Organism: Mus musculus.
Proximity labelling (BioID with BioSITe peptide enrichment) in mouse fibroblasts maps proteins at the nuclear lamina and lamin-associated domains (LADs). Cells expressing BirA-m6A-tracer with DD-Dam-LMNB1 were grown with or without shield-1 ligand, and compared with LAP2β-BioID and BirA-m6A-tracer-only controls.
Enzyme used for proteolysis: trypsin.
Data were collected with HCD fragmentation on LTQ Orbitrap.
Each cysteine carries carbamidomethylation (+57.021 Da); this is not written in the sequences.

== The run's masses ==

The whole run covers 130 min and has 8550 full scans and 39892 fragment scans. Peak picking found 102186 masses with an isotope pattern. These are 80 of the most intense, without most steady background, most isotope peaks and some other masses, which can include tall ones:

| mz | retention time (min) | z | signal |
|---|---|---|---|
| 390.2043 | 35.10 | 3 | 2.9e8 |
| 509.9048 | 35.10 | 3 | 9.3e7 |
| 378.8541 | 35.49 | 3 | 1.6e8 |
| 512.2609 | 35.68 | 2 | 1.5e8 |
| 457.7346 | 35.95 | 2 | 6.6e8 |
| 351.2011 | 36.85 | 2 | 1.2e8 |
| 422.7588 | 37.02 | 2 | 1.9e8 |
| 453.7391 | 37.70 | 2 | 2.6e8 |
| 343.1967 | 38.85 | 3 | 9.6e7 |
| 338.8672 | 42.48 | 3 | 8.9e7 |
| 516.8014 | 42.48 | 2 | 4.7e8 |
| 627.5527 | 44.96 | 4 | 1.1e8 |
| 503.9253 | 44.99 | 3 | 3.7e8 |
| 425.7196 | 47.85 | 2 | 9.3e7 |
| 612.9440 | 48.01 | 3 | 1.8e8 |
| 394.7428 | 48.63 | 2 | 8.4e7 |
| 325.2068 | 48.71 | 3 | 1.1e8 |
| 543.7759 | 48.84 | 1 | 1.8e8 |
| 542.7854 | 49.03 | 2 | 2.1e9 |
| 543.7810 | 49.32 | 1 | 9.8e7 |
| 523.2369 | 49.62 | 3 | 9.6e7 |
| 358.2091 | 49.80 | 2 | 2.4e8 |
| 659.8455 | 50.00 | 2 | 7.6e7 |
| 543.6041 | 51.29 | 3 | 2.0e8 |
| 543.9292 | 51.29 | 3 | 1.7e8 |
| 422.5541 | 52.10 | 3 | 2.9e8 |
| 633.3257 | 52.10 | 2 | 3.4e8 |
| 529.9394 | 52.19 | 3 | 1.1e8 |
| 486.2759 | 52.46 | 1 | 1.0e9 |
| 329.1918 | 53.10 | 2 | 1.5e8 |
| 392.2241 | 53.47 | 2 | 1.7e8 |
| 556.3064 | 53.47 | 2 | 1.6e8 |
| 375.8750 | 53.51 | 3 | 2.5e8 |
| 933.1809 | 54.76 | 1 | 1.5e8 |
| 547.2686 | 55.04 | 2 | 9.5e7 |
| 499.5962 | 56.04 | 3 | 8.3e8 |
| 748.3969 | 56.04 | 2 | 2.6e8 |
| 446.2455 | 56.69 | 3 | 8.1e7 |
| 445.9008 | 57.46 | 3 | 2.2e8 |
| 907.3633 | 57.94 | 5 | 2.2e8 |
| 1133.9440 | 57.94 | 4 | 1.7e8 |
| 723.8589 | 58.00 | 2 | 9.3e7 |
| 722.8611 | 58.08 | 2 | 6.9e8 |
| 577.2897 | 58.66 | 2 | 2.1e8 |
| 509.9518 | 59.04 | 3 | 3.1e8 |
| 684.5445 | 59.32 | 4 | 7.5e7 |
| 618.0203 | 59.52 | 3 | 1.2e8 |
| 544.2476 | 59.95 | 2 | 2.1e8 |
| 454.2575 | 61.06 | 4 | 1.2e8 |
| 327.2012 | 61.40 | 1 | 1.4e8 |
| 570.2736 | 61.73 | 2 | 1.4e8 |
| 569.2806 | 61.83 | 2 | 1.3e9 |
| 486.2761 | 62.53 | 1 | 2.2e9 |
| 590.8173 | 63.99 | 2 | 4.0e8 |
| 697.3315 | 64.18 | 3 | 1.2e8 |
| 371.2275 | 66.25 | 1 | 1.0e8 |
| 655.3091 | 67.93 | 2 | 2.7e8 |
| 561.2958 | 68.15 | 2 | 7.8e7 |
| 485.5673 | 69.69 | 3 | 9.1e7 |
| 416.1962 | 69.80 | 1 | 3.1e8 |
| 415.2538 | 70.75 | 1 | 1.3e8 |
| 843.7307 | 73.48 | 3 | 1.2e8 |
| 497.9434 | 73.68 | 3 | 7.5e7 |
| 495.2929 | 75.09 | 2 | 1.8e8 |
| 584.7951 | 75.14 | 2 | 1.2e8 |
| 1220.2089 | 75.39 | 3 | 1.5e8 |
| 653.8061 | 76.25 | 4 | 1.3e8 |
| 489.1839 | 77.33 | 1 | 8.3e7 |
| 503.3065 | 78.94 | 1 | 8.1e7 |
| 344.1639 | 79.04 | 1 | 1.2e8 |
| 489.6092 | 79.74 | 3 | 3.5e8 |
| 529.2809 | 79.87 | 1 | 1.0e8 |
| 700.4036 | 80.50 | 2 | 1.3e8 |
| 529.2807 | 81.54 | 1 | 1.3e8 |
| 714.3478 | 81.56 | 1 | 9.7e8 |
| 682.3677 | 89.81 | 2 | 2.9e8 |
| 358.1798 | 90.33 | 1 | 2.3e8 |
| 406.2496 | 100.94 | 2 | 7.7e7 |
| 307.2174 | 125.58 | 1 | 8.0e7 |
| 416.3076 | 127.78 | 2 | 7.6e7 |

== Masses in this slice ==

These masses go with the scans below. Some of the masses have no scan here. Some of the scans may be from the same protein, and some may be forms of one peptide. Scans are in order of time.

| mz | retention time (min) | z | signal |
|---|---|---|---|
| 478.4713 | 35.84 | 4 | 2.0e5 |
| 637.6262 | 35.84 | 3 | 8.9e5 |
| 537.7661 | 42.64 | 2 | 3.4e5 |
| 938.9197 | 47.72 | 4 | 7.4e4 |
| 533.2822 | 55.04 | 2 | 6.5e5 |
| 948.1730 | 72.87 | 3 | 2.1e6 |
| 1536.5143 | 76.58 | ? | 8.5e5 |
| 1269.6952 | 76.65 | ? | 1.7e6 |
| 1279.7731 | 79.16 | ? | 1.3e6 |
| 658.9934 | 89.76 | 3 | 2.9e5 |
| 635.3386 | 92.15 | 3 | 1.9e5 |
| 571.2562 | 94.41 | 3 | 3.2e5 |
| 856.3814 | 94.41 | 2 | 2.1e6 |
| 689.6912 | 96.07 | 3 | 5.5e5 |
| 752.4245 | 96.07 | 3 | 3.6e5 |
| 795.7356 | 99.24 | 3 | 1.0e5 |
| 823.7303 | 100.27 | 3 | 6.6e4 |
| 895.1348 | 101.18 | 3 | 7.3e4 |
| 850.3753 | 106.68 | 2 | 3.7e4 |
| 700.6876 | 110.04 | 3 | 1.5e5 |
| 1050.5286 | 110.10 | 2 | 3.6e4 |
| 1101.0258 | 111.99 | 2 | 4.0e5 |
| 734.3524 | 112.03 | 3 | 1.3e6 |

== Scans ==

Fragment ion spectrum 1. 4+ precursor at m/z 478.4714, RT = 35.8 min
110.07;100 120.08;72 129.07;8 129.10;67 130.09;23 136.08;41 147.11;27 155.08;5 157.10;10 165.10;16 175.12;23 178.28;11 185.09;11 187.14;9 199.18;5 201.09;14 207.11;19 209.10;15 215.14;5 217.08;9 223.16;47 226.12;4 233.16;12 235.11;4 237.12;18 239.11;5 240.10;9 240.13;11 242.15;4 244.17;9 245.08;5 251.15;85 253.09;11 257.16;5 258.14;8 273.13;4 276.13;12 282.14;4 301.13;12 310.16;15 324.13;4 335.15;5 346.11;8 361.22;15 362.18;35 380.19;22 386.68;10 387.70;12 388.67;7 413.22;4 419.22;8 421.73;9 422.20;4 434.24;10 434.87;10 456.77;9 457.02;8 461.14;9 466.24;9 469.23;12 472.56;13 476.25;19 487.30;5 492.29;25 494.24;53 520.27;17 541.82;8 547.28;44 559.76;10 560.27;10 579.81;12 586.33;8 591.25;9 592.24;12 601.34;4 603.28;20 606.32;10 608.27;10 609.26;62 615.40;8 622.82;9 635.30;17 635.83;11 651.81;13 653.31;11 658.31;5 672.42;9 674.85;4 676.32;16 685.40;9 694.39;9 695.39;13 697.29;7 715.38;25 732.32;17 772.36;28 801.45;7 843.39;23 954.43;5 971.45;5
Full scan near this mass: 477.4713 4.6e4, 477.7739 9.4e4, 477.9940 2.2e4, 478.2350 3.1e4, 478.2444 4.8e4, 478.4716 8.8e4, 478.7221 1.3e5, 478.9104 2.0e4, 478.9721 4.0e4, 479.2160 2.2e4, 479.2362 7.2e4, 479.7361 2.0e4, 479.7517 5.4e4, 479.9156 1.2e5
Identified fragments: 147.11 y1 +K; 419.22 y4 +SGQ; 520.27 y5 +T; 635.30 y6 +D; 772.36 y7 +H; 386.68 y7^2; 843.39 y8 +A; 422.20 y8^2; 971.45 y9 +Q; 559.76 y10^2 +F; 603.28 y11^2 +S; 651.81 y12^2 +P; 434.87 y12^3; 251.15 b2 +HL; 380.19 b3 +E; 494.24 b4 +N; 609.26 b5 +D; 129.10 y1-H2O; 130.09 y1-NH3; 257.16 y2-H2O; 258.14 y2-NH3; 954.43 y9-NH3; 362.18 b3-H2O; 591.25 b5-H2O; 592.24 b5-NH3; 388.67 b7-NH3^2; 223.16 a2; 466.24 a4; 157.10 int. PS-CO; 185.09 int. PS; 207.11 int. SF-CO; 209.10 int. AH; 217.08 int. DT; 235.11 int. SF; 253.09 int. HD; 276.13 int. FQ; 324.13 int. AHD; 110.07 imm(H); 120.08 imm(F); 560.27 y10^2 M+1
Match: HLENDPSFQAHDTSGQK (0.99)
Protein: E3 SUMO-protein ligase RanBP2 (Ranbp2, Q9ERU9)

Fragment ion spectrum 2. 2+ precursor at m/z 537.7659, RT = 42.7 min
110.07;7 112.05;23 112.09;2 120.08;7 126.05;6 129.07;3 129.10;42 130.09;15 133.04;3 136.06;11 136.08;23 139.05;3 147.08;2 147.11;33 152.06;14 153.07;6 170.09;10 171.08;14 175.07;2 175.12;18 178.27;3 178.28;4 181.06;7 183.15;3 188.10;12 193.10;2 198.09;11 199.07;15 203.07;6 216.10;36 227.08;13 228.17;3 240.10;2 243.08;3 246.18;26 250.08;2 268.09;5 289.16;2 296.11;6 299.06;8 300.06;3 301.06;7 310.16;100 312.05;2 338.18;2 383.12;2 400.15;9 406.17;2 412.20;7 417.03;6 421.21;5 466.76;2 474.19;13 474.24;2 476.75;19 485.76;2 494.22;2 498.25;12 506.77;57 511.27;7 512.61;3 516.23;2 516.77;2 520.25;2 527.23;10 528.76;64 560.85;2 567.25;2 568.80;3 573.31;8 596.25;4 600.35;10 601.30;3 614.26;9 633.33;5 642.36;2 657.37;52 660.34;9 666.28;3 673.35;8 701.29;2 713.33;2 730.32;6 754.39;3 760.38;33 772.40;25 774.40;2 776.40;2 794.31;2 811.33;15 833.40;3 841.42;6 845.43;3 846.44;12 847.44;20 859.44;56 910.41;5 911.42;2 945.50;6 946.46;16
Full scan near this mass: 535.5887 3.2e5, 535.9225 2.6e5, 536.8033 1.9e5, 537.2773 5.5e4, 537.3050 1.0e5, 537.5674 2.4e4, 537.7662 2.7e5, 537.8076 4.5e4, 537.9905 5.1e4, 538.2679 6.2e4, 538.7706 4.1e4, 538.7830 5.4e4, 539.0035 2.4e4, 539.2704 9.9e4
Identified fragments: 147.11 y1 +K; 246.18 y2 +V; 600.35 y3 +K[Biotin]; 657.37 y4 +G; 772.40 y5 +D; 859.44 y6 +S; 946.46 y7 +S; 216.10 b2 +QS; 129.10 y1-H2O; 130.09 y1-NH3; 228.17 y2-H2O; 754.39 y5-H2O; 841.42 y6-H2O; 421.21 y6-H2O^2; 198.09 b2-H2O; 199.07 b2-NH3; 400.15 b4-H2O; 811.33 b6-H2O; 406.17 b6-H2O^2; 910.41 b7-H2O; 188.10 a2; 528.76 precursor-H2O^2; 511.27 int. GK[Biotin]V; 527.23 int. DGK[Biotin]; 614.26 int. SDGK[Biotin]
Match: QSSDGK[Biotin]VK (0.90)
Protein: E3 SUMO-protein ligase RanBP2 (Ranbp2, Q9ERU9)

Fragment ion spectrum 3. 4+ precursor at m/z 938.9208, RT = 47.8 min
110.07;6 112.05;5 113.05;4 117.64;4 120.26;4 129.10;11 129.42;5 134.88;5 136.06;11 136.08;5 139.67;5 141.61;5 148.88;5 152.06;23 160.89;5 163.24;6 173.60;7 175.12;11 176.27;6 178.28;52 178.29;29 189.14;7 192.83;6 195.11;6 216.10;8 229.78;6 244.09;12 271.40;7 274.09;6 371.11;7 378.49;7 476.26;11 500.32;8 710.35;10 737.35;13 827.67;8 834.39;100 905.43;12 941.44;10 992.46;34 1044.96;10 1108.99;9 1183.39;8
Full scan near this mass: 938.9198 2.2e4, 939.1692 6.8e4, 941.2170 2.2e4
Identified fragments: 175.12 y1 +R; 737.35 y7; 834.39 y8 +P; 905.43 y9 +A; 992.46 y10 +S; 244.09 b2 +NE; 216.10 a2; 710.35 int. PNKQNQ; 110.07 imm(H); 136.08 imm(Y)
Match: NEASATHCIACQYPNKQNQPTSCVSAPASSETSR with an M+1 precursor (0.50)
Protein: E3 SUMO-protein ligase RanBP2 (Ranbp2, Q9ERU9), if the peptide is right

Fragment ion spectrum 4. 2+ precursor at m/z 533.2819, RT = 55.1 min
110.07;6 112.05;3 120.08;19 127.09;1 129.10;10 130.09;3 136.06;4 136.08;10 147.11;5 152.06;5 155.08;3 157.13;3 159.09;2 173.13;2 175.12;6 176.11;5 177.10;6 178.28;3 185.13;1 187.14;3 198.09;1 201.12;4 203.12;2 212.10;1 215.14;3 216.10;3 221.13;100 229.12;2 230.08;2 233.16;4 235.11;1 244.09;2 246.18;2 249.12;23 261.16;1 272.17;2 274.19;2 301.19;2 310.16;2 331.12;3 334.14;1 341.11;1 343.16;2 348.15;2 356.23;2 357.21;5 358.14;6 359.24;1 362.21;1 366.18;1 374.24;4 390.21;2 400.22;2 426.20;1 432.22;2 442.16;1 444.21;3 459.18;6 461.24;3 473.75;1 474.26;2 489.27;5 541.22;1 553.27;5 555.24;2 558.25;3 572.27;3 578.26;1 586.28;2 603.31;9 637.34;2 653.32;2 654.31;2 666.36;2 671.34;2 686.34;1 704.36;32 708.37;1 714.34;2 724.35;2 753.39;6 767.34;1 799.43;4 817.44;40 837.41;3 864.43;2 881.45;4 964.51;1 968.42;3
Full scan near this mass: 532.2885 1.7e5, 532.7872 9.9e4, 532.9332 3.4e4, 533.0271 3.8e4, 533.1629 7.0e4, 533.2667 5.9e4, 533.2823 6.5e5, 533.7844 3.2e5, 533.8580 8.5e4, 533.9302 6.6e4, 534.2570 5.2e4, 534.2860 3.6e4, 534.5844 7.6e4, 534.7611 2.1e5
Identified fragments: 147.11 y1 +K; 246.18 y2 +V; 374.24 y3 +Q; 489.27 y4 +D; 603.31 y5 +N; 704.36 y6 +T; 817.44 y7 +L; 964.51 y8 +F; 249.12 b2 +TF; 362.21 b3 +L; 129.10 y1-H2O; 130.09 y1-NH3; 356.23 y3-H2O; 357.21 y3-NH3; 586.28 y5-NH3; 686.34 y6-H2O; 799.43 y7-H2O; 400.22 y7-H2O^2; 473.75 y8-H2O^2; 221.13 a2; 187.14 int. LT-CO; 198.09 int. TN-H2O; 215.14 int. LT; 216.10 int. TN; 230.08 int. ND; 233.16 int. FL-CO; 244.09 int. DQ; 261.16 int. FL; 331.12 int. TND; 343.16 int. DQV; 358.14 int. NDQ; 444.21 int. LTND; 459.18 int. TNDQ; 120.08 imm(F)
Match: TFLTNDQVK (0.99)
Protein: E3 SUMO-protein ligase RanBP2 (Ranbp2, Q9ERU9)

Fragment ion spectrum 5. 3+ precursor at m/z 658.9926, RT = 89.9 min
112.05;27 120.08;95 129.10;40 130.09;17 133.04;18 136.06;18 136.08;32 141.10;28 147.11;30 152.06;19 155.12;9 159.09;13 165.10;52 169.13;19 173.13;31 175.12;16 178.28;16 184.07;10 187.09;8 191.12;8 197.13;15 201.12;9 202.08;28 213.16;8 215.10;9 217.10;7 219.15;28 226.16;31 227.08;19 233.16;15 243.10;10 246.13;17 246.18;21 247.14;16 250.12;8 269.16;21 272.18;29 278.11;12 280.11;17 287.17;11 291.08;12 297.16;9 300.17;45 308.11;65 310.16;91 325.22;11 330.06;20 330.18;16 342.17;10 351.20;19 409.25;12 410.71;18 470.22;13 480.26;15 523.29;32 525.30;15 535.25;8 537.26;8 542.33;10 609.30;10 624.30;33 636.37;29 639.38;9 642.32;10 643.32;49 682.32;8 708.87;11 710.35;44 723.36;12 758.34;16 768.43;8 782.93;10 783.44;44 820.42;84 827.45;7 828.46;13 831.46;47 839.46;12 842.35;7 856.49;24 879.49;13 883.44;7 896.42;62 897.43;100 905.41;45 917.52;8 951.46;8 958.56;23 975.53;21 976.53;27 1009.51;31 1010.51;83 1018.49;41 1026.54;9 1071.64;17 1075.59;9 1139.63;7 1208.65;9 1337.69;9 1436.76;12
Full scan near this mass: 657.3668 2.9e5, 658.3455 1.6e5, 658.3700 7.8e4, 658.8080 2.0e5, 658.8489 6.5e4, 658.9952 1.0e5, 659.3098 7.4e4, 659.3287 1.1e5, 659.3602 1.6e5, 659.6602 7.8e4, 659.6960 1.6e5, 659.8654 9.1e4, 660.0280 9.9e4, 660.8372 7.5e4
Identified fragments: 147.11 y1 +K; 351.20 y3 +GF; 537.26 y5 +AD; 624.30 y6 +S; 723.36 y7 +V; 820.42 y8 +P; 410.71 y8^2; 201.12 b2 +SI; 129.10 y1-H2O; 130.09 y1-NH3; 173.13 a2; 120.08 imm(F); 133.04 imm(C(cam))
Match: SIKDGFSFCIPVSADGFK (0.90)
Protein: E3 SUMO-protein ligase RanBP2 (Ranbp2, Q9ERU9)
Likely co-fragmented peptide: FCIWTESAFR [z=2] - 175.12 y1; 308.11 b2; 480.26 y4; 609.30 y5; 710.35 y6; 896.42 y7; 1009.51 y8

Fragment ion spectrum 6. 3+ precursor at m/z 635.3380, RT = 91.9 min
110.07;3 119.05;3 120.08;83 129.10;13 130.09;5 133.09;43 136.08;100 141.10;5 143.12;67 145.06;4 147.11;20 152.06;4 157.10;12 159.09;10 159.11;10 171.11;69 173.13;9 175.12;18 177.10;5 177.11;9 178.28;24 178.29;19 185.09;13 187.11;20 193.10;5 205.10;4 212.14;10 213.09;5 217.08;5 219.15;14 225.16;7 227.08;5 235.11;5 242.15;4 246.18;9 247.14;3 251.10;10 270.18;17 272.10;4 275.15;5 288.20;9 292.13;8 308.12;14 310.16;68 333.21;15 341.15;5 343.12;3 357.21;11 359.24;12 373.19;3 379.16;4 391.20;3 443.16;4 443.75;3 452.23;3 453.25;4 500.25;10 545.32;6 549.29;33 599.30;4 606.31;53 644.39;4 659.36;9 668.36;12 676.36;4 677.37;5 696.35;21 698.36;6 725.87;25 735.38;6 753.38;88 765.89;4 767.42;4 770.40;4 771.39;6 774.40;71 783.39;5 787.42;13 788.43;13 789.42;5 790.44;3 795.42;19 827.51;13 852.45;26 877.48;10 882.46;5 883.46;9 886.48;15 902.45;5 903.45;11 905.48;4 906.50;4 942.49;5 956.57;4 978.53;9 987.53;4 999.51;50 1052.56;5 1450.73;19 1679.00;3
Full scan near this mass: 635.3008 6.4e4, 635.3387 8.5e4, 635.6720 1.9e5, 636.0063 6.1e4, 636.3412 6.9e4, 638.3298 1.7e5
Identified fragments: 147.11 y1 +K; 246.18 y2 +V; 333.21 y3 +S; 549.29 y5 +SE; 275.15 y5^2; 606.31 y6 +G; 753.38 y7 +F; 852.45 y8 +V; 999.51 y9 +F; 500.25 y9^2; 1450.73 y11 +PK[Biotin]; 725.87 y11^2; 774.40 y12^2 +P; 171.11 b2 +AV; 270.18 b3 +V; 357.21 b4 +S; 905.48 b7 +PPK[Biotin]; 453.25 b7^2; 1052.56 b8 +F; 129.10 y1-H2O; 130.09 y1-NH3; 765.89 y12-NH3^2; 143.12 a2; 145.06 int. GS; 157.10 int. SP-CO; 159.11 int. VS-CO; 177.10 int. FG-CO; 185.09 int. SP; 187.11 int. VS; 205.10 int. FG; 217.08 int. SE; 219.15 int. FV-CO; 247.14 int. FV; 292.13 int. FGS; 391.20 int. VFGS; 452.23 int. PK[Biotin]; 599.30 int. PK[Biotin]F; 696.35 int. PPK[Biotin]F; 698.36 int. PK[Biotin]FV; 795.42 int. PPK[Biotin]FV; 902.45 int. PK[Biotin]FVFG; 942.49 int. PPK[Biotin]FVF; 120.08 imm(F)
Match: AVVSPPK[Biotin]FVFGSESVK (0.90)
Protein: E3 SUMO-protein ligase RanBP2 (Ranbp2, Q9ERU9)

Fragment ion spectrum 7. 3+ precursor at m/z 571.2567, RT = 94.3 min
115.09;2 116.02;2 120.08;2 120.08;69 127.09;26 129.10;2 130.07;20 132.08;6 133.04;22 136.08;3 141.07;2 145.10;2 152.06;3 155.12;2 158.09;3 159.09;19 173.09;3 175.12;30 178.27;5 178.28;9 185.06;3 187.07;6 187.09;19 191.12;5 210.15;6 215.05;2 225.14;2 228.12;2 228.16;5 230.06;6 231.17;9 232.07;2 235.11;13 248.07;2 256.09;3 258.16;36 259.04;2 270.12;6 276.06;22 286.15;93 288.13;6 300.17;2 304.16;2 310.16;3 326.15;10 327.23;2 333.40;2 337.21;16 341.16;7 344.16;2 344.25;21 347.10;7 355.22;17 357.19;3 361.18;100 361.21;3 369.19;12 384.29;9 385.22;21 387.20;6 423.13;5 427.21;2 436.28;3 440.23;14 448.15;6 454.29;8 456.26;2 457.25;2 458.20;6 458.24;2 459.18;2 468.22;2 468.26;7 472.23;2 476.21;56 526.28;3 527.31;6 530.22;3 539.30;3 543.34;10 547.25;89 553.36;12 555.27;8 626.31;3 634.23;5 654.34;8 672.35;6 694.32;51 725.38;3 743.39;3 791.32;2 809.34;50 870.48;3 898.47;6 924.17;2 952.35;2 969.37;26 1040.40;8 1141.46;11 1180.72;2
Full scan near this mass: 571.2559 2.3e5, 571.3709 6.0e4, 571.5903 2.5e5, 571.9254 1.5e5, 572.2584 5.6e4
Identified fragments: 175.12 y1 +R; 304.16 y2 +E; 361.18 y3 +G; 476.21 y4 +D; 547.25 y5 +A; 694.32 y6 +F; 809.34 y7 +D; 969.37 y8 +C; 1040.40 y9 +A; 1141.46 y10 +T; 286.15 b2 +VW; 385.22 b3 +V; 672.35 b5 +WT; 743.39 b6 +A; 158.09 y1-NH3; 344.16 y3-NH3; 458.20 y4-H2O; 459.18 y4-NH3; 530.22 y5-NH3; 952.35 y8-NH3; 654.34 b5-H2O; 725.38 b6-H2O; 258.16 a2; 145.10 int. TA-CO; 173.09 int. TA; 187.07 int. AD; 232.07 int. AC; 248.07 int. CD-CO; 270.12 int. WT-H2O; 276.06 int. CD; 288.13 int. WT; 347.10 int. ACD; 369.19 int. VWT-H2O; 387.20 int. VWT; 423.13 int. CDF; 448.15 int. TACD; 458.24 int. VWTA; 472.23 int. WVW; 120.08 imm(F); 133.04 imm(C(cam)); 159.09 imm(W)
Match: VWVWTACDFADGER (0.99)
Protein: E3 SUMO-protein ligase RanBP2 (Ranbp2, Q9ERU9)

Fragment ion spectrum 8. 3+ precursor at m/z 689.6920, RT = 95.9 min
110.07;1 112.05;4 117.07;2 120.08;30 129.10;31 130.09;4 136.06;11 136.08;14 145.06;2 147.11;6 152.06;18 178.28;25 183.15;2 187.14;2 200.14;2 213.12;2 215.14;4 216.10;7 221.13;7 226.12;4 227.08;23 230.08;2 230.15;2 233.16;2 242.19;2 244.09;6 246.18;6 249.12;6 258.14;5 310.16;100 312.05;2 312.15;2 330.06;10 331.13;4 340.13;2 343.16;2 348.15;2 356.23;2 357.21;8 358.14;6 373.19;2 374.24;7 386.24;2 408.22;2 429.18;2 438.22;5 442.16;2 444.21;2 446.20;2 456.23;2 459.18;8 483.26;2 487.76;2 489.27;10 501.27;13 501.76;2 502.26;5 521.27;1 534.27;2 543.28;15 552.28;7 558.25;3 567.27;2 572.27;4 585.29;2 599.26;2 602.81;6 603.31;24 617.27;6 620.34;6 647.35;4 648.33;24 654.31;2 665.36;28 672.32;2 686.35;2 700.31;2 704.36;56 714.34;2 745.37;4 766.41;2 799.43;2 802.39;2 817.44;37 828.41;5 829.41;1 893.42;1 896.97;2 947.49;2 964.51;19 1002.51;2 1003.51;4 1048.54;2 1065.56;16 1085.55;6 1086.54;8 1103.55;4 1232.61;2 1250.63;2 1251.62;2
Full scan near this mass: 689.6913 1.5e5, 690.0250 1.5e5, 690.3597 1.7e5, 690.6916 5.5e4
Relative to scan 4, the neutral mass is about 1001.50 Da heavier. Shared peaks include that scan's y1, y2, y3, y4, y5, y6, y7 and y8. Shifted by that mass: that scan's b2 to 1250.63 (b9 here).
Identified fragments: 147.11 y1 +K; 246.18 y2 +V; 374.24 y3 +Q; 489.27 y4 +D; 603.31 y5 +N; 704.36 y6 +T; 817.44 y7 +L; 964.51 y8 +F; 1065.56 y9 +T; 145.06 b2 +SG; 258.14 b3 +L; 386.24 b4 +K; 501.27 b5 +D; 648.33 b6 +F; 1002.51 b7 +K[Biotin]; 501.76 b7^2; 1103.55 b8 +T; 552.28 b8^2; 1250.63 b9 +F; 129.10 y1-H2O; 130.09 y1-NH3; 356.23 y3-H2O; 357.21 y3-NH3; 686.35 y6-H2O; 799.43 y7-H2O; 947.49 y8-NH3; 483.26 b5-H2O; 1085.55 b8-H2O; 1086.54 b8-NH3; 543.28 b8-H2O^2; 1232.61 b9-H2O; 117.07 a2; 230.15 a3; 620.34 a6; 187.14 int. LT-CO; 215.14 int. LT; 216.10 int. TN; 221.13 int. TF-CO; 230.08 int. ND; 242.19 int. LK; 244.09 int. DQ; 249.12 int. TF; 331.13 int. TND; 343.16 int. DQV; 358.14 int. NDQ; 438.22 int. K[Biotin]T-H2O; 444.21 int. LTND; 456.23 int. K[Biotin]T; 459.18 int. TNDQ; 617.27 int. DFK[Biotin]; 745.37 int. KDFK[Biotin]; 120.08 imm(F)
Match: SGLKDFK[Biotin]TFLTNDQVK (0.90)
Protein: E3 SUMO-protein ligase RanBP2 (Ranbp2, Q9ERU9)

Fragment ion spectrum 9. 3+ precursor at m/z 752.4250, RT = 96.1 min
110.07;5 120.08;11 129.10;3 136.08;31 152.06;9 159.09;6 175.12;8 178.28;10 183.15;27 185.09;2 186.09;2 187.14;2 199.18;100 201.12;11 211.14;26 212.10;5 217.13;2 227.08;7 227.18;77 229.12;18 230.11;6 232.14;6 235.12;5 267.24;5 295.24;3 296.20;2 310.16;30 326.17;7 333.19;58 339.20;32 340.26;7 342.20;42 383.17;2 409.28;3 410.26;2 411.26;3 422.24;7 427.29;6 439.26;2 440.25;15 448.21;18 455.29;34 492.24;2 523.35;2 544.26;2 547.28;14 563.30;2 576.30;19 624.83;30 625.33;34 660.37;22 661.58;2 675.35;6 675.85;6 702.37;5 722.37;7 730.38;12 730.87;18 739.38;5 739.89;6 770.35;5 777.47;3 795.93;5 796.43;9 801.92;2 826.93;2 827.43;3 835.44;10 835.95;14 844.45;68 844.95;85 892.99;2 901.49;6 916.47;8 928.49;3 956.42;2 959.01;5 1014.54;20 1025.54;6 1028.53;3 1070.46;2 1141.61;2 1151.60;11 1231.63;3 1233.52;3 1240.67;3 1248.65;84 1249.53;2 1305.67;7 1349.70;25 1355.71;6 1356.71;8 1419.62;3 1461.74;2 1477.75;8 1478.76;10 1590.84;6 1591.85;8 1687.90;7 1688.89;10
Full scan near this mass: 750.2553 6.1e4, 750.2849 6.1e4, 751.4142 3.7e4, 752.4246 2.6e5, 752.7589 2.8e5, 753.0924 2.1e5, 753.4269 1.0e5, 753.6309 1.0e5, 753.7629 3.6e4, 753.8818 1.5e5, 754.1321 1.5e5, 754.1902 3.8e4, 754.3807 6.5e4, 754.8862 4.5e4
Identified fragments: 175.12 y1 +R; 232.14 y2 +G; 333.19 y3 +T; 448.21 y4 +D; 547.28 y5 +V; 660.37 y6 +L; 1014.54 y7 +K[Biotin]; 1151.60 y8 +H; 576.30 y8^2; 1248.65 y9 +P; 624.83 y9^2; 1349.70 y10 +T; 675.35 y10^2; 1477.75 y11 +Q; 739.38 y11^2; 1590.84 y12 +L; 795.93 y12^2; 1687.90 y13 +P; 844.45 y13^2; 227.18 b2 +LL; 340.26 b3 +L; 455.29 b4 +D; 1231.63 y9-NH3; 730.38 y11-H2O^2; 730.87 y11-NH3^2; 835.44 y13-H2O^2; 835.95 y13-NH3^2; 199.18 a2; 427.29 a4; 183.15 int. IP-CO; 201.12 int. LD-CO; 211.14 int. IP; 212.10 int. QT-H2O; 229.12 int. LD; 230.11 int. QT; 235.12 int. PH; 326.17 int. DIP; 339.20 int. PLQ; 342.20 int. LLD; 439.26 int. LDIP; 440.25 int. PLQT; 492.24 int. HK[Biotin]; 702.37 int. PHK[Biotin]L; 916.47 int. PHK[Biotin]LVD; 110.07 imm(H); 625.33 y9^2 M+1; 675.85 y10^2 M+1; 739.89 y11^2 M+1; 796.43 y12^2 M+1; 844.95 y13^2 M+1; 1478.76 y11 M+1; 1591.85 y12 M+1; 1688.89 y13 M+1
Match: LLLDIPLQTPHK[Biotin]LVDTGR (0.90)
Protein: E3 SUMO-protein ligase RanBP2 (Ranbp2, Q9ERU9)

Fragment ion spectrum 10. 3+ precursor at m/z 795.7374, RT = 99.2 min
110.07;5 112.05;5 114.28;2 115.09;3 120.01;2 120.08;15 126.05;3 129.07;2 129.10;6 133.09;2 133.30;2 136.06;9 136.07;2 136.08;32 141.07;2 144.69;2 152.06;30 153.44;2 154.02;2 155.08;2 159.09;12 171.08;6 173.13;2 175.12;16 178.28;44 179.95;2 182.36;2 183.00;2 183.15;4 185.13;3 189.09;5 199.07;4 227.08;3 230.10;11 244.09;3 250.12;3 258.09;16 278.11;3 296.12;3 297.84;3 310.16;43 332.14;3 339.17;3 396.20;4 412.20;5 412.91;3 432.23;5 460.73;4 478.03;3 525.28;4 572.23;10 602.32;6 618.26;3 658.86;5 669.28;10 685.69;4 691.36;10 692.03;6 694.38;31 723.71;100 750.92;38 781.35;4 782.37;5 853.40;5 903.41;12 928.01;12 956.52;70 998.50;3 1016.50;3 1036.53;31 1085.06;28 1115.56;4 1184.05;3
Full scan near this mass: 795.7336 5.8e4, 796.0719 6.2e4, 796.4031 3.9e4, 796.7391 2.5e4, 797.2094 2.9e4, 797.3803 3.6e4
Identified fragments: 175.12 y1 +R; 396.20 y6^2; 460.73 y7^2 +E; 602.32 y10^2 +AVL; 658.86 y11^2 +I; 694.38 y12^2 +A; 750.92 y13^2 +I; 928.01 y14^2 +K[Biotin]; 956.52 y15^2 +G; 1036.53 y16^2 +C; 691.36 y16^3; 1085.06 y17^2 +P; 723.71 y17^3; 903.41 y7-NH3; 1016.50 y8-NH3; 1115.56 y9-NH3; 199.07 b2-H2O; 296.12 b3-H2O; 189.09 a2; 525.28 int. GK[Biotin]I; 572.23 int. CGK[Biotin]; 669.28 int. PCGK[Biotin]; 782.37 int. PCGK[Biotin]I; 853.40 int. PCGK[Biotin]IA
Match: ESPCGK[Biotin]IAIAVLEETTRER (0.90)
Protein: E3 SUMO-protein ligase RanBP2 (Ranbp2, Q9ERU9)

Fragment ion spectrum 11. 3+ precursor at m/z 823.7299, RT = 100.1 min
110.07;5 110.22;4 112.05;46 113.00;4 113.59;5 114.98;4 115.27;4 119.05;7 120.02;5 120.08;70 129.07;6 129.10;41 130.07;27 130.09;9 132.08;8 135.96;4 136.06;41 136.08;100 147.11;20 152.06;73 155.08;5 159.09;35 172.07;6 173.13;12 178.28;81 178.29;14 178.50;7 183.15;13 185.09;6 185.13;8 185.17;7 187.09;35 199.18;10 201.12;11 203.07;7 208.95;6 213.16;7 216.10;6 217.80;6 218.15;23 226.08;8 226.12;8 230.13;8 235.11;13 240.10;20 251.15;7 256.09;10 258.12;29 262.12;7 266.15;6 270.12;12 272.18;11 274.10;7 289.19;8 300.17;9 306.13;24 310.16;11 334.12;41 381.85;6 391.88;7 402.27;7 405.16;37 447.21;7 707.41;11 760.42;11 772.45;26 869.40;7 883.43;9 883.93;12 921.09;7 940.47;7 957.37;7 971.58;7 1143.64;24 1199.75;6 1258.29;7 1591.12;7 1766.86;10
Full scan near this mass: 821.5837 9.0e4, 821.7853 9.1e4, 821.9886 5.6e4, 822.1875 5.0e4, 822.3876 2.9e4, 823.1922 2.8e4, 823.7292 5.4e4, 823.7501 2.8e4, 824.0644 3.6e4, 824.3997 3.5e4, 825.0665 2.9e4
Identified fragments: 147.11 y1 +K; 218.15 y2 +A; 289.19 y3 +A; 402.27 y4 +L; 772.45 y7 +LEQ; 971.58 y9 +AK; 1143.64 y11 +GD; 883.43 y17^2; 258.12 b2 +AW; 405.16 b3 +M[Oxidation]; 129.10 y1-H2O; 130.09 y1-NH3; 201.12 y2-NH3; 230.13 a2; 256.09 int. ASD-H2O; 274.10 int. ASD; 447.21 int. M[Oxidation]WL; 120.08 imm(F); 159.09 imm(W); 883.93 y17^2 M+1
Match: AWM[Oxidation]WLASDFSDGDAKLEQLAAK (0.90)
Protein: E3 SUMO-protein ligase RanBP2 (Ranbp2, Q9ERU9)

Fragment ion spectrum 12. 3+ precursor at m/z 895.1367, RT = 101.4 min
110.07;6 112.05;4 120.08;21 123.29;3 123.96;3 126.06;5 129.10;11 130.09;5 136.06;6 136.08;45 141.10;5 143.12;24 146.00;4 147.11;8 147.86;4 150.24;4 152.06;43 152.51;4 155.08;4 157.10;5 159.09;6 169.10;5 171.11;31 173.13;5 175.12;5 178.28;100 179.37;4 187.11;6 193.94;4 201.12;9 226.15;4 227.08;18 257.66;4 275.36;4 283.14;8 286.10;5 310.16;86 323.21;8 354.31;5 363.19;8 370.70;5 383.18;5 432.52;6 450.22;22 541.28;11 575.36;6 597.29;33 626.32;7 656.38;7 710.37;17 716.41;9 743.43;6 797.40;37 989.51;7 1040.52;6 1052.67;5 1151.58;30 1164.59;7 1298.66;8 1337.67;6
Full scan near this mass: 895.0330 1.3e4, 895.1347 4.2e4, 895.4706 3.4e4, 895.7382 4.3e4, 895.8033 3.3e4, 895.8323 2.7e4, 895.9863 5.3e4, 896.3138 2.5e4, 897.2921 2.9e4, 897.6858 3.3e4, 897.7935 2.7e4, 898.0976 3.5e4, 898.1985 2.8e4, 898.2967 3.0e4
Identified fragments: 147.11 y1 +K; 363.19 y3 +SE; 450.22 y4 +S; 597.29 y5 +F; 710.37 y6 +I; 797.40 y7 +S; 1151.58 y8 +K[Biotin]; 1337.67 y10 +SV; 171.11 b2 +AV; 129.10 y1-H2O; 130.09 y1-NH3; 143.12 a2; 323.21 int. PPK; 541.28 int. SVK[Biotin]; 716.41 int. PPKFVF; 120.08 imm(F)
Match: AVVSPPKFVFGSESVK[Biotin]SIFSSEK with an M+1 precursor (0.40)
Protein: E3 SUMO-protein ligase RanBP2 (Ranbp2, Q9ERU9), if the peptide is right

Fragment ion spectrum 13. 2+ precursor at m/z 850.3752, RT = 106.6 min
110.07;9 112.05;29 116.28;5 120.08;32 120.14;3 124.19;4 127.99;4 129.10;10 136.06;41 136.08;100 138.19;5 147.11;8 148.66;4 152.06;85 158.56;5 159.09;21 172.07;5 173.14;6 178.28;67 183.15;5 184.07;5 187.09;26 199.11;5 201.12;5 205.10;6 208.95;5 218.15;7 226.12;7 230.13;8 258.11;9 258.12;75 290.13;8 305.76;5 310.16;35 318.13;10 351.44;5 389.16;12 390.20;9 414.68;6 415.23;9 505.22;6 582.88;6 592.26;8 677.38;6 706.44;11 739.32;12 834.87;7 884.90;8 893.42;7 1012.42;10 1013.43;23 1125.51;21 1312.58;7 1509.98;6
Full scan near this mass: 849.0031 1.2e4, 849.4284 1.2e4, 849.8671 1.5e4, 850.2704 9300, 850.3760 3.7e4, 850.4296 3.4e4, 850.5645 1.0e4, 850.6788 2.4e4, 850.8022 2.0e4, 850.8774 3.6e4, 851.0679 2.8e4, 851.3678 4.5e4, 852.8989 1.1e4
Against scan 11, this peptide measures about 769.43 Da lighter. Recurring here: that scan's b2, y1 and y2.
Identified fragments: 147.11 y1 +K; 218.15 y2 +A; 390.20 y4 +GD; 505.22 y5 +D; 592.26 y6 +S; 739.32 y7 +F; 1012.42 y10 +ASD; 1125.51 y11 +L; 258.12 b2 +AW; 389.16 b3 +M; 129.10 y1-H2O; 201.12 y2-NH3; 230.13 a2; 120.08 imm(F); 159.09 imm(W)
Match: AWMWLASDFSDGDAK (0.99)
Protein: E3 SUMO-protein ligase RanBP2 (Ranbp2, Q9ERU9)

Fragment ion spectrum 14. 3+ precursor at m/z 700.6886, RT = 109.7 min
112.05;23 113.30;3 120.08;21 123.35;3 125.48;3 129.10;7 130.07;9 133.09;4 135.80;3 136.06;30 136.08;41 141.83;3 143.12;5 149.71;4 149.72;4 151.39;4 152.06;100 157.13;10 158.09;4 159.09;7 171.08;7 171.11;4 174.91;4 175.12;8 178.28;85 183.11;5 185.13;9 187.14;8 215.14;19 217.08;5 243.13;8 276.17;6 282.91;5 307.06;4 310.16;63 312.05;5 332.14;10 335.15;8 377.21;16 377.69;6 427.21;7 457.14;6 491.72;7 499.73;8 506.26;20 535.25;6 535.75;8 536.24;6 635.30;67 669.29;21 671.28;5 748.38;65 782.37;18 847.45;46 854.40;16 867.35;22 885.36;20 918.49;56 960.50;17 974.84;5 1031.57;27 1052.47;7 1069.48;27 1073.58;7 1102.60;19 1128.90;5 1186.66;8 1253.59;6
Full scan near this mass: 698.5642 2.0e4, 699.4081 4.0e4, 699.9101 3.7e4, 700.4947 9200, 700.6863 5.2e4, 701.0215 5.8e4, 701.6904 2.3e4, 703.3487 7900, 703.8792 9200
Identified fragments: 175.12 y1 +R; 276.17 y2 +T; 377.21 y3 +T; 506.26 y4 +E; 635.30 y5 +E; 748.38 y6 +L; 847.45 y7 +V; 918.49 y8 +A; 1031.57 y9 +I; 1102.60 y10 +A; 217.08 b2 +ES; 885.36 b6; 499.73 b7^2 +I; 1069.48 b8 +A; 535.25 b8^2; 1253.59 b10 +IA; 158.09 y1-NH3; 867.35 b6-H2O; 669.29 int. PCGK[Biotin]; 782.37 int. PCGK[Biotin]I; 535.75 b8^2 M+1
Match: ESPCGK[Biotin]IAIAVLEETTR (0.90)
Protein: E3 SUMO-protein ligase RanBP2 (Ranbp2, Q9ERU9)

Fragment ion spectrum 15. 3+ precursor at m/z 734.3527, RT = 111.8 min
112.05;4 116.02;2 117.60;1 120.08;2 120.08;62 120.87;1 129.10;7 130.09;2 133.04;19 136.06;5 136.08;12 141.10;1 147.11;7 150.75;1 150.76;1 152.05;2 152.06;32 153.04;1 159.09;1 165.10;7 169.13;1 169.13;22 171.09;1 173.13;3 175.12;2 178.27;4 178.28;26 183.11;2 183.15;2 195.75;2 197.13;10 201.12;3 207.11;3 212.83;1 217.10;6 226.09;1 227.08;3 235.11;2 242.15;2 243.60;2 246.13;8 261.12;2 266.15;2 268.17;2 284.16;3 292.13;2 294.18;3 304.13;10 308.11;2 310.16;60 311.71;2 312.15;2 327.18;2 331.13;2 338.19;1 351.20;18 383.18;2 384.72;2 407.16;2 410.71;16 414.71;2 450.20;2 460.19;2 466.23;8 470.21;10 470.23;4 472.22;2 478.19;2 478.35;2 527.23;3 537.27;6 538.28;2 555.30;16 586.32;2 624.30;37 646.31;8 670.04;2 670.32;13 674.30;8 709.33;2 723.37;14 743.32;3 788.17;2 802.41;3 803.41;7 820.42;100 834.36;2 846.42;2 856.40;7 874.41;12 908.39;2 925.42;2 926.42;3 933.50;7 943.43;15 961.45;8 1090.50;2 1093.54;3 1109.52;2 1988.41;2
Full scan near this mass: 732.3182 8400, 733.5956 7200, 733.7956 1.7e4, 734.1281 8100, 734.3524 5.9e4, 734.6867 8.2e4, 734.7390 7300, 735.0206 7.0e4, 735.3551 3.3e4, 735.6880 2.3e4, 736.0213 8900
Compared with scan 5, this peptide measures about 226.08 Da heavier. Recurring here: scan 5's b2, y1, y3, y5, y6, y7, y8 and y8^2.
Identified fragments: 147.11 y1 +K; 294.18 y2 +F; 351.20 y3 +G; 466.23 y4 +D; 537.27 y5 +A; 624.30 y6 +S; 723.37 y7 +V; 820.42 y8 +P; 410.71 y8^2; 933.50 y9 +I; 1093.54 y10 +C; 201.12 b2 +SI; 555.30 b3 +K[Biotin]; 670.32 b4 +D; 874.41 b6 +GF; 961.45 b7 +S; 129.10 y1-H2O; 130.09 y1-NH3; 802.41 y8-H2O; 183.11 b2-H2O; 709.33 b5-H2O; 856.40 b6-H2O; 943.43 b7-H2O; 472.22 b7-H2O^2; 1090.50 b8-H2O; 173.13 a2; 846.42 a6; 169.13 int. PV-CO; 197.13 int. PV; 207.11 int. FS-CO; 217.10 int. FS-H2O; 235.11 int. FS; 266.15 int. PVS-H2O; 284.16 int. PVS; 292.13 int. GFS; 308.11 int. FC; 331.13 int. SADG; 407.16 int. DGFS; 470.21 int. K[Biotin]D; 527.23 int. K[Biotin]DG; 120.08 imm(F); 133.04 imm(C(cam))
Match: SIK[Biotin]DGFSFCIPVSADGFK (0.90)
Protein: E3 SUMO-protein ligase RanBP2 (Ranbp2, Q9ERU9)

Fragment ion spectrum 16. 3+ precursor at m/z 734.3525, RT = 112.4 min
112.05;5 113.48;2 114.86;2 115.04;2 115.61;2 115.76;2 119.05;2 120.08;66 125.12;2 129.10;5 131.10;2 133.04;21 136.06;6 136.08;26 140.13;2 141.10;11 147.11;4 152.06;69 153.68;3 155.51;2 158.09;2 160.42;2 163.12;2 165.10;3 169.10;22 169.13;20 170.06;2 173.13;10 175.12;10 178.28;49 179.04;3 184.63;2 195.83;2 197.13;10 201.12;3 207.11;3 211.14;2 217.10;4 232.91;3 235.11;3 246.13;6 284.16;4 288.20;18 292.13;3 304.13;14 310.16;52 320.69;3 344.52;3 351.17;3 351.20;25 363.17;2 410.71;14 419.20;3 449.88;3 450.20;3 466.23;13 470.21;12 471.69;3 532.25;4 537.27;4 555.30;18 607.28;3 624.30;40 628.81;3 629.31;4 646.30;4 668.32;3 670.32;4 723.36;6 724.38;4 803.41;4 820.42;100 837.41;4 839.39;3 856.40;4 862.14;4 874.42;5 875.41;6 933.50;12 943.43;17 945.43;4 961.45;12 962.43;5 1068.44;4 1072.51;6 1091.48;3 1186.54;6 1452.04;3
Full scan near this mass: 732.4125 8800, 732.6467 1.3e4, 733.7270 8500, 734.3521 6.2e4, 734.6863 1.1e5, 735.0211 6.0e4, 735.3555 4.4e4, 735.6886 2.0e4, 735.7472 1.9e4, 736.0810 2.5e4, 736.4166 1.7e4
The same precursor as scan 15. Recurring here: scan 15's y3, y4, y5, y6, y7, y8, y8^2 and y9.
Identified fragments: 147.11 y1 +K; 351.20 y3 +GF; 466.23 y4 +D; 537.27 y5 +A; 624.30 y6 +S; 723.36 y7 +V; 820.42 y8 +P; 410.71 y8^2; 933.50 y9 +I; 201.12 b2 +SI; 555.30 b3 +K[Biotin]; 670.32 b4 +D; 874.42 b6 +GF; 961.45 b7 +S; 129.10 y1-H2O; 856.40 b6-H2O; 943.43 b7-H2O; 1091.48 b8-NH3; 945.43 b16-H2O^2; 173.13 a2; 169.13 int. PV-CO; 197.13 int. PV; 207.11 int. FS-CO; 211.14 int. IP; 217.10 int. FS-H2O; 235.11 int. FS; 284.16 int. PVS; 292.13 int. GFS; 470.21 int. K[Biotin]D; 120.08 imm(F); 133.04 imm(C(cam)); 875.41 b6 M+1
Match: SIK[Biotin]DGFSFCIPVSADGFK (0.90)
Protein: E3 SUMO-protein ligase RanBP2 (Ranbp2, Q9ERU9)

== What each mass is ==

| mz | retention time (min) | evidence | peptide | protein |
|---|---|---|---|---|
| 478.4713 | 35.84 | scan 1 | HLENDPSFQAHDTSGQK | Ranbp2 |
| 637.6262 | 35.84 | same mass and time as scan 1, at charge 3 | HLENDPSFQAHDTSGQK | Ranbp2 |
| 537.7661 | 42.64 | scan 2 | QSSDGK[Biotin]VK | Ranbp2 |
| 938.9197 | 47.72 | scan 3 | NEASATHCIACQYPNKQNQPTSCVSAPASSETSR with an M+1 precursor (uncertain) | Ranbp2, if the peptide is right |
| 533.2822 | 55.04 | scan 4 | TFLTNDQVK | Ranbp2 |
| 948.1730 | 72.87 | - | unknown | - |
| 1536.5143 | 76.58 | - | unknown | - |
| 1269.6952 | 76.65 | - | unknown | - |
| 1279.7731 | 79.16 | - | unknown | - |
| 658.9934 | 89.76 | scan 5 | SIKDGFSFCIPVSADGFK | Ranbp2 |
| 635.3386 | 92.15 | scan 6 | AVVSPPK[Biotin]FVFGSESVK | Ranbp2 |
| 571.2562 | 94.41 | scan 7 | VWVWTACDFADGER | Ranbp2 |
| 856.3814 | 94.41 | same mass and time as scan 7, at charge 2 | VWVWTACDFADGER | Ranbp2 |
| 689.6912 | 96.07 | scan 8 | SGLKDFK[Biotin]TFLTNDQVK | Ranbp2 |
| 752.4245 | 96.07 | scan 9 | LLLDIPLQTPHK[Biotin]LVDTGR | Ranbp2 |
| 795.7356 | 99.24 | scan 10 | ESPCGK[Biotin]IAIAVLEETTRER | Ranbp2 |
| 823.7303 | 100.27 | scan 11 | AWM[Oxidation]WLASDFSDGDAKLEQLAAK | Ranbp2 |
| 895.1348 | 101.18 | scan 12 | AVVSPPKFVFGSESVK[Biotin]SIFSSEK with an M+1 precursor (only a guess) | Ranbp2, if the peptide is right |
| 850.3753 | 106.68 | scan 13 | AWMWLASDFSDGDAK | Ranbp2 |
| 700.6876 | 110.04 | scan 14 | ESPCGK[Biotin]IAIAVLEETTR | Ranbp2 |
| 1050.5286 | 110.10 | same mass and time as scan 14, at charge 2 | ESPCGK[Biotin]IAIAVLEETTR | Ranbp2 |
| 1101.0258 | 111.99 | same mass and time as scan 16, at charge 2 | SIK[Biotin]DGFSFCIPVSADGFK | Ranbp2 |
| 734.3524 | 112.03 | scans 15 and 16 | SIK[Biotin]DGFSFCIPVSADGFK | Ranbp2 |

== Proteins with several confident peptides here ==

- Scans 1, 2, 4, 5, 6, 7, 8, 9, 10, 11, 13, 14, 15 and 16: 12 peptides of E3 SUMO-protein ligase RanBP2 (Ranbp2, Q9ERU9). These scans cover residues 1719-1736, 1752-1768, 1941-1962, 1982-1999, 2012-2027, 2238-2251, 2298-2316, 2345-2360 and 2425-2432 of its 3053 residues. Scans 3 and 12 may belong here too.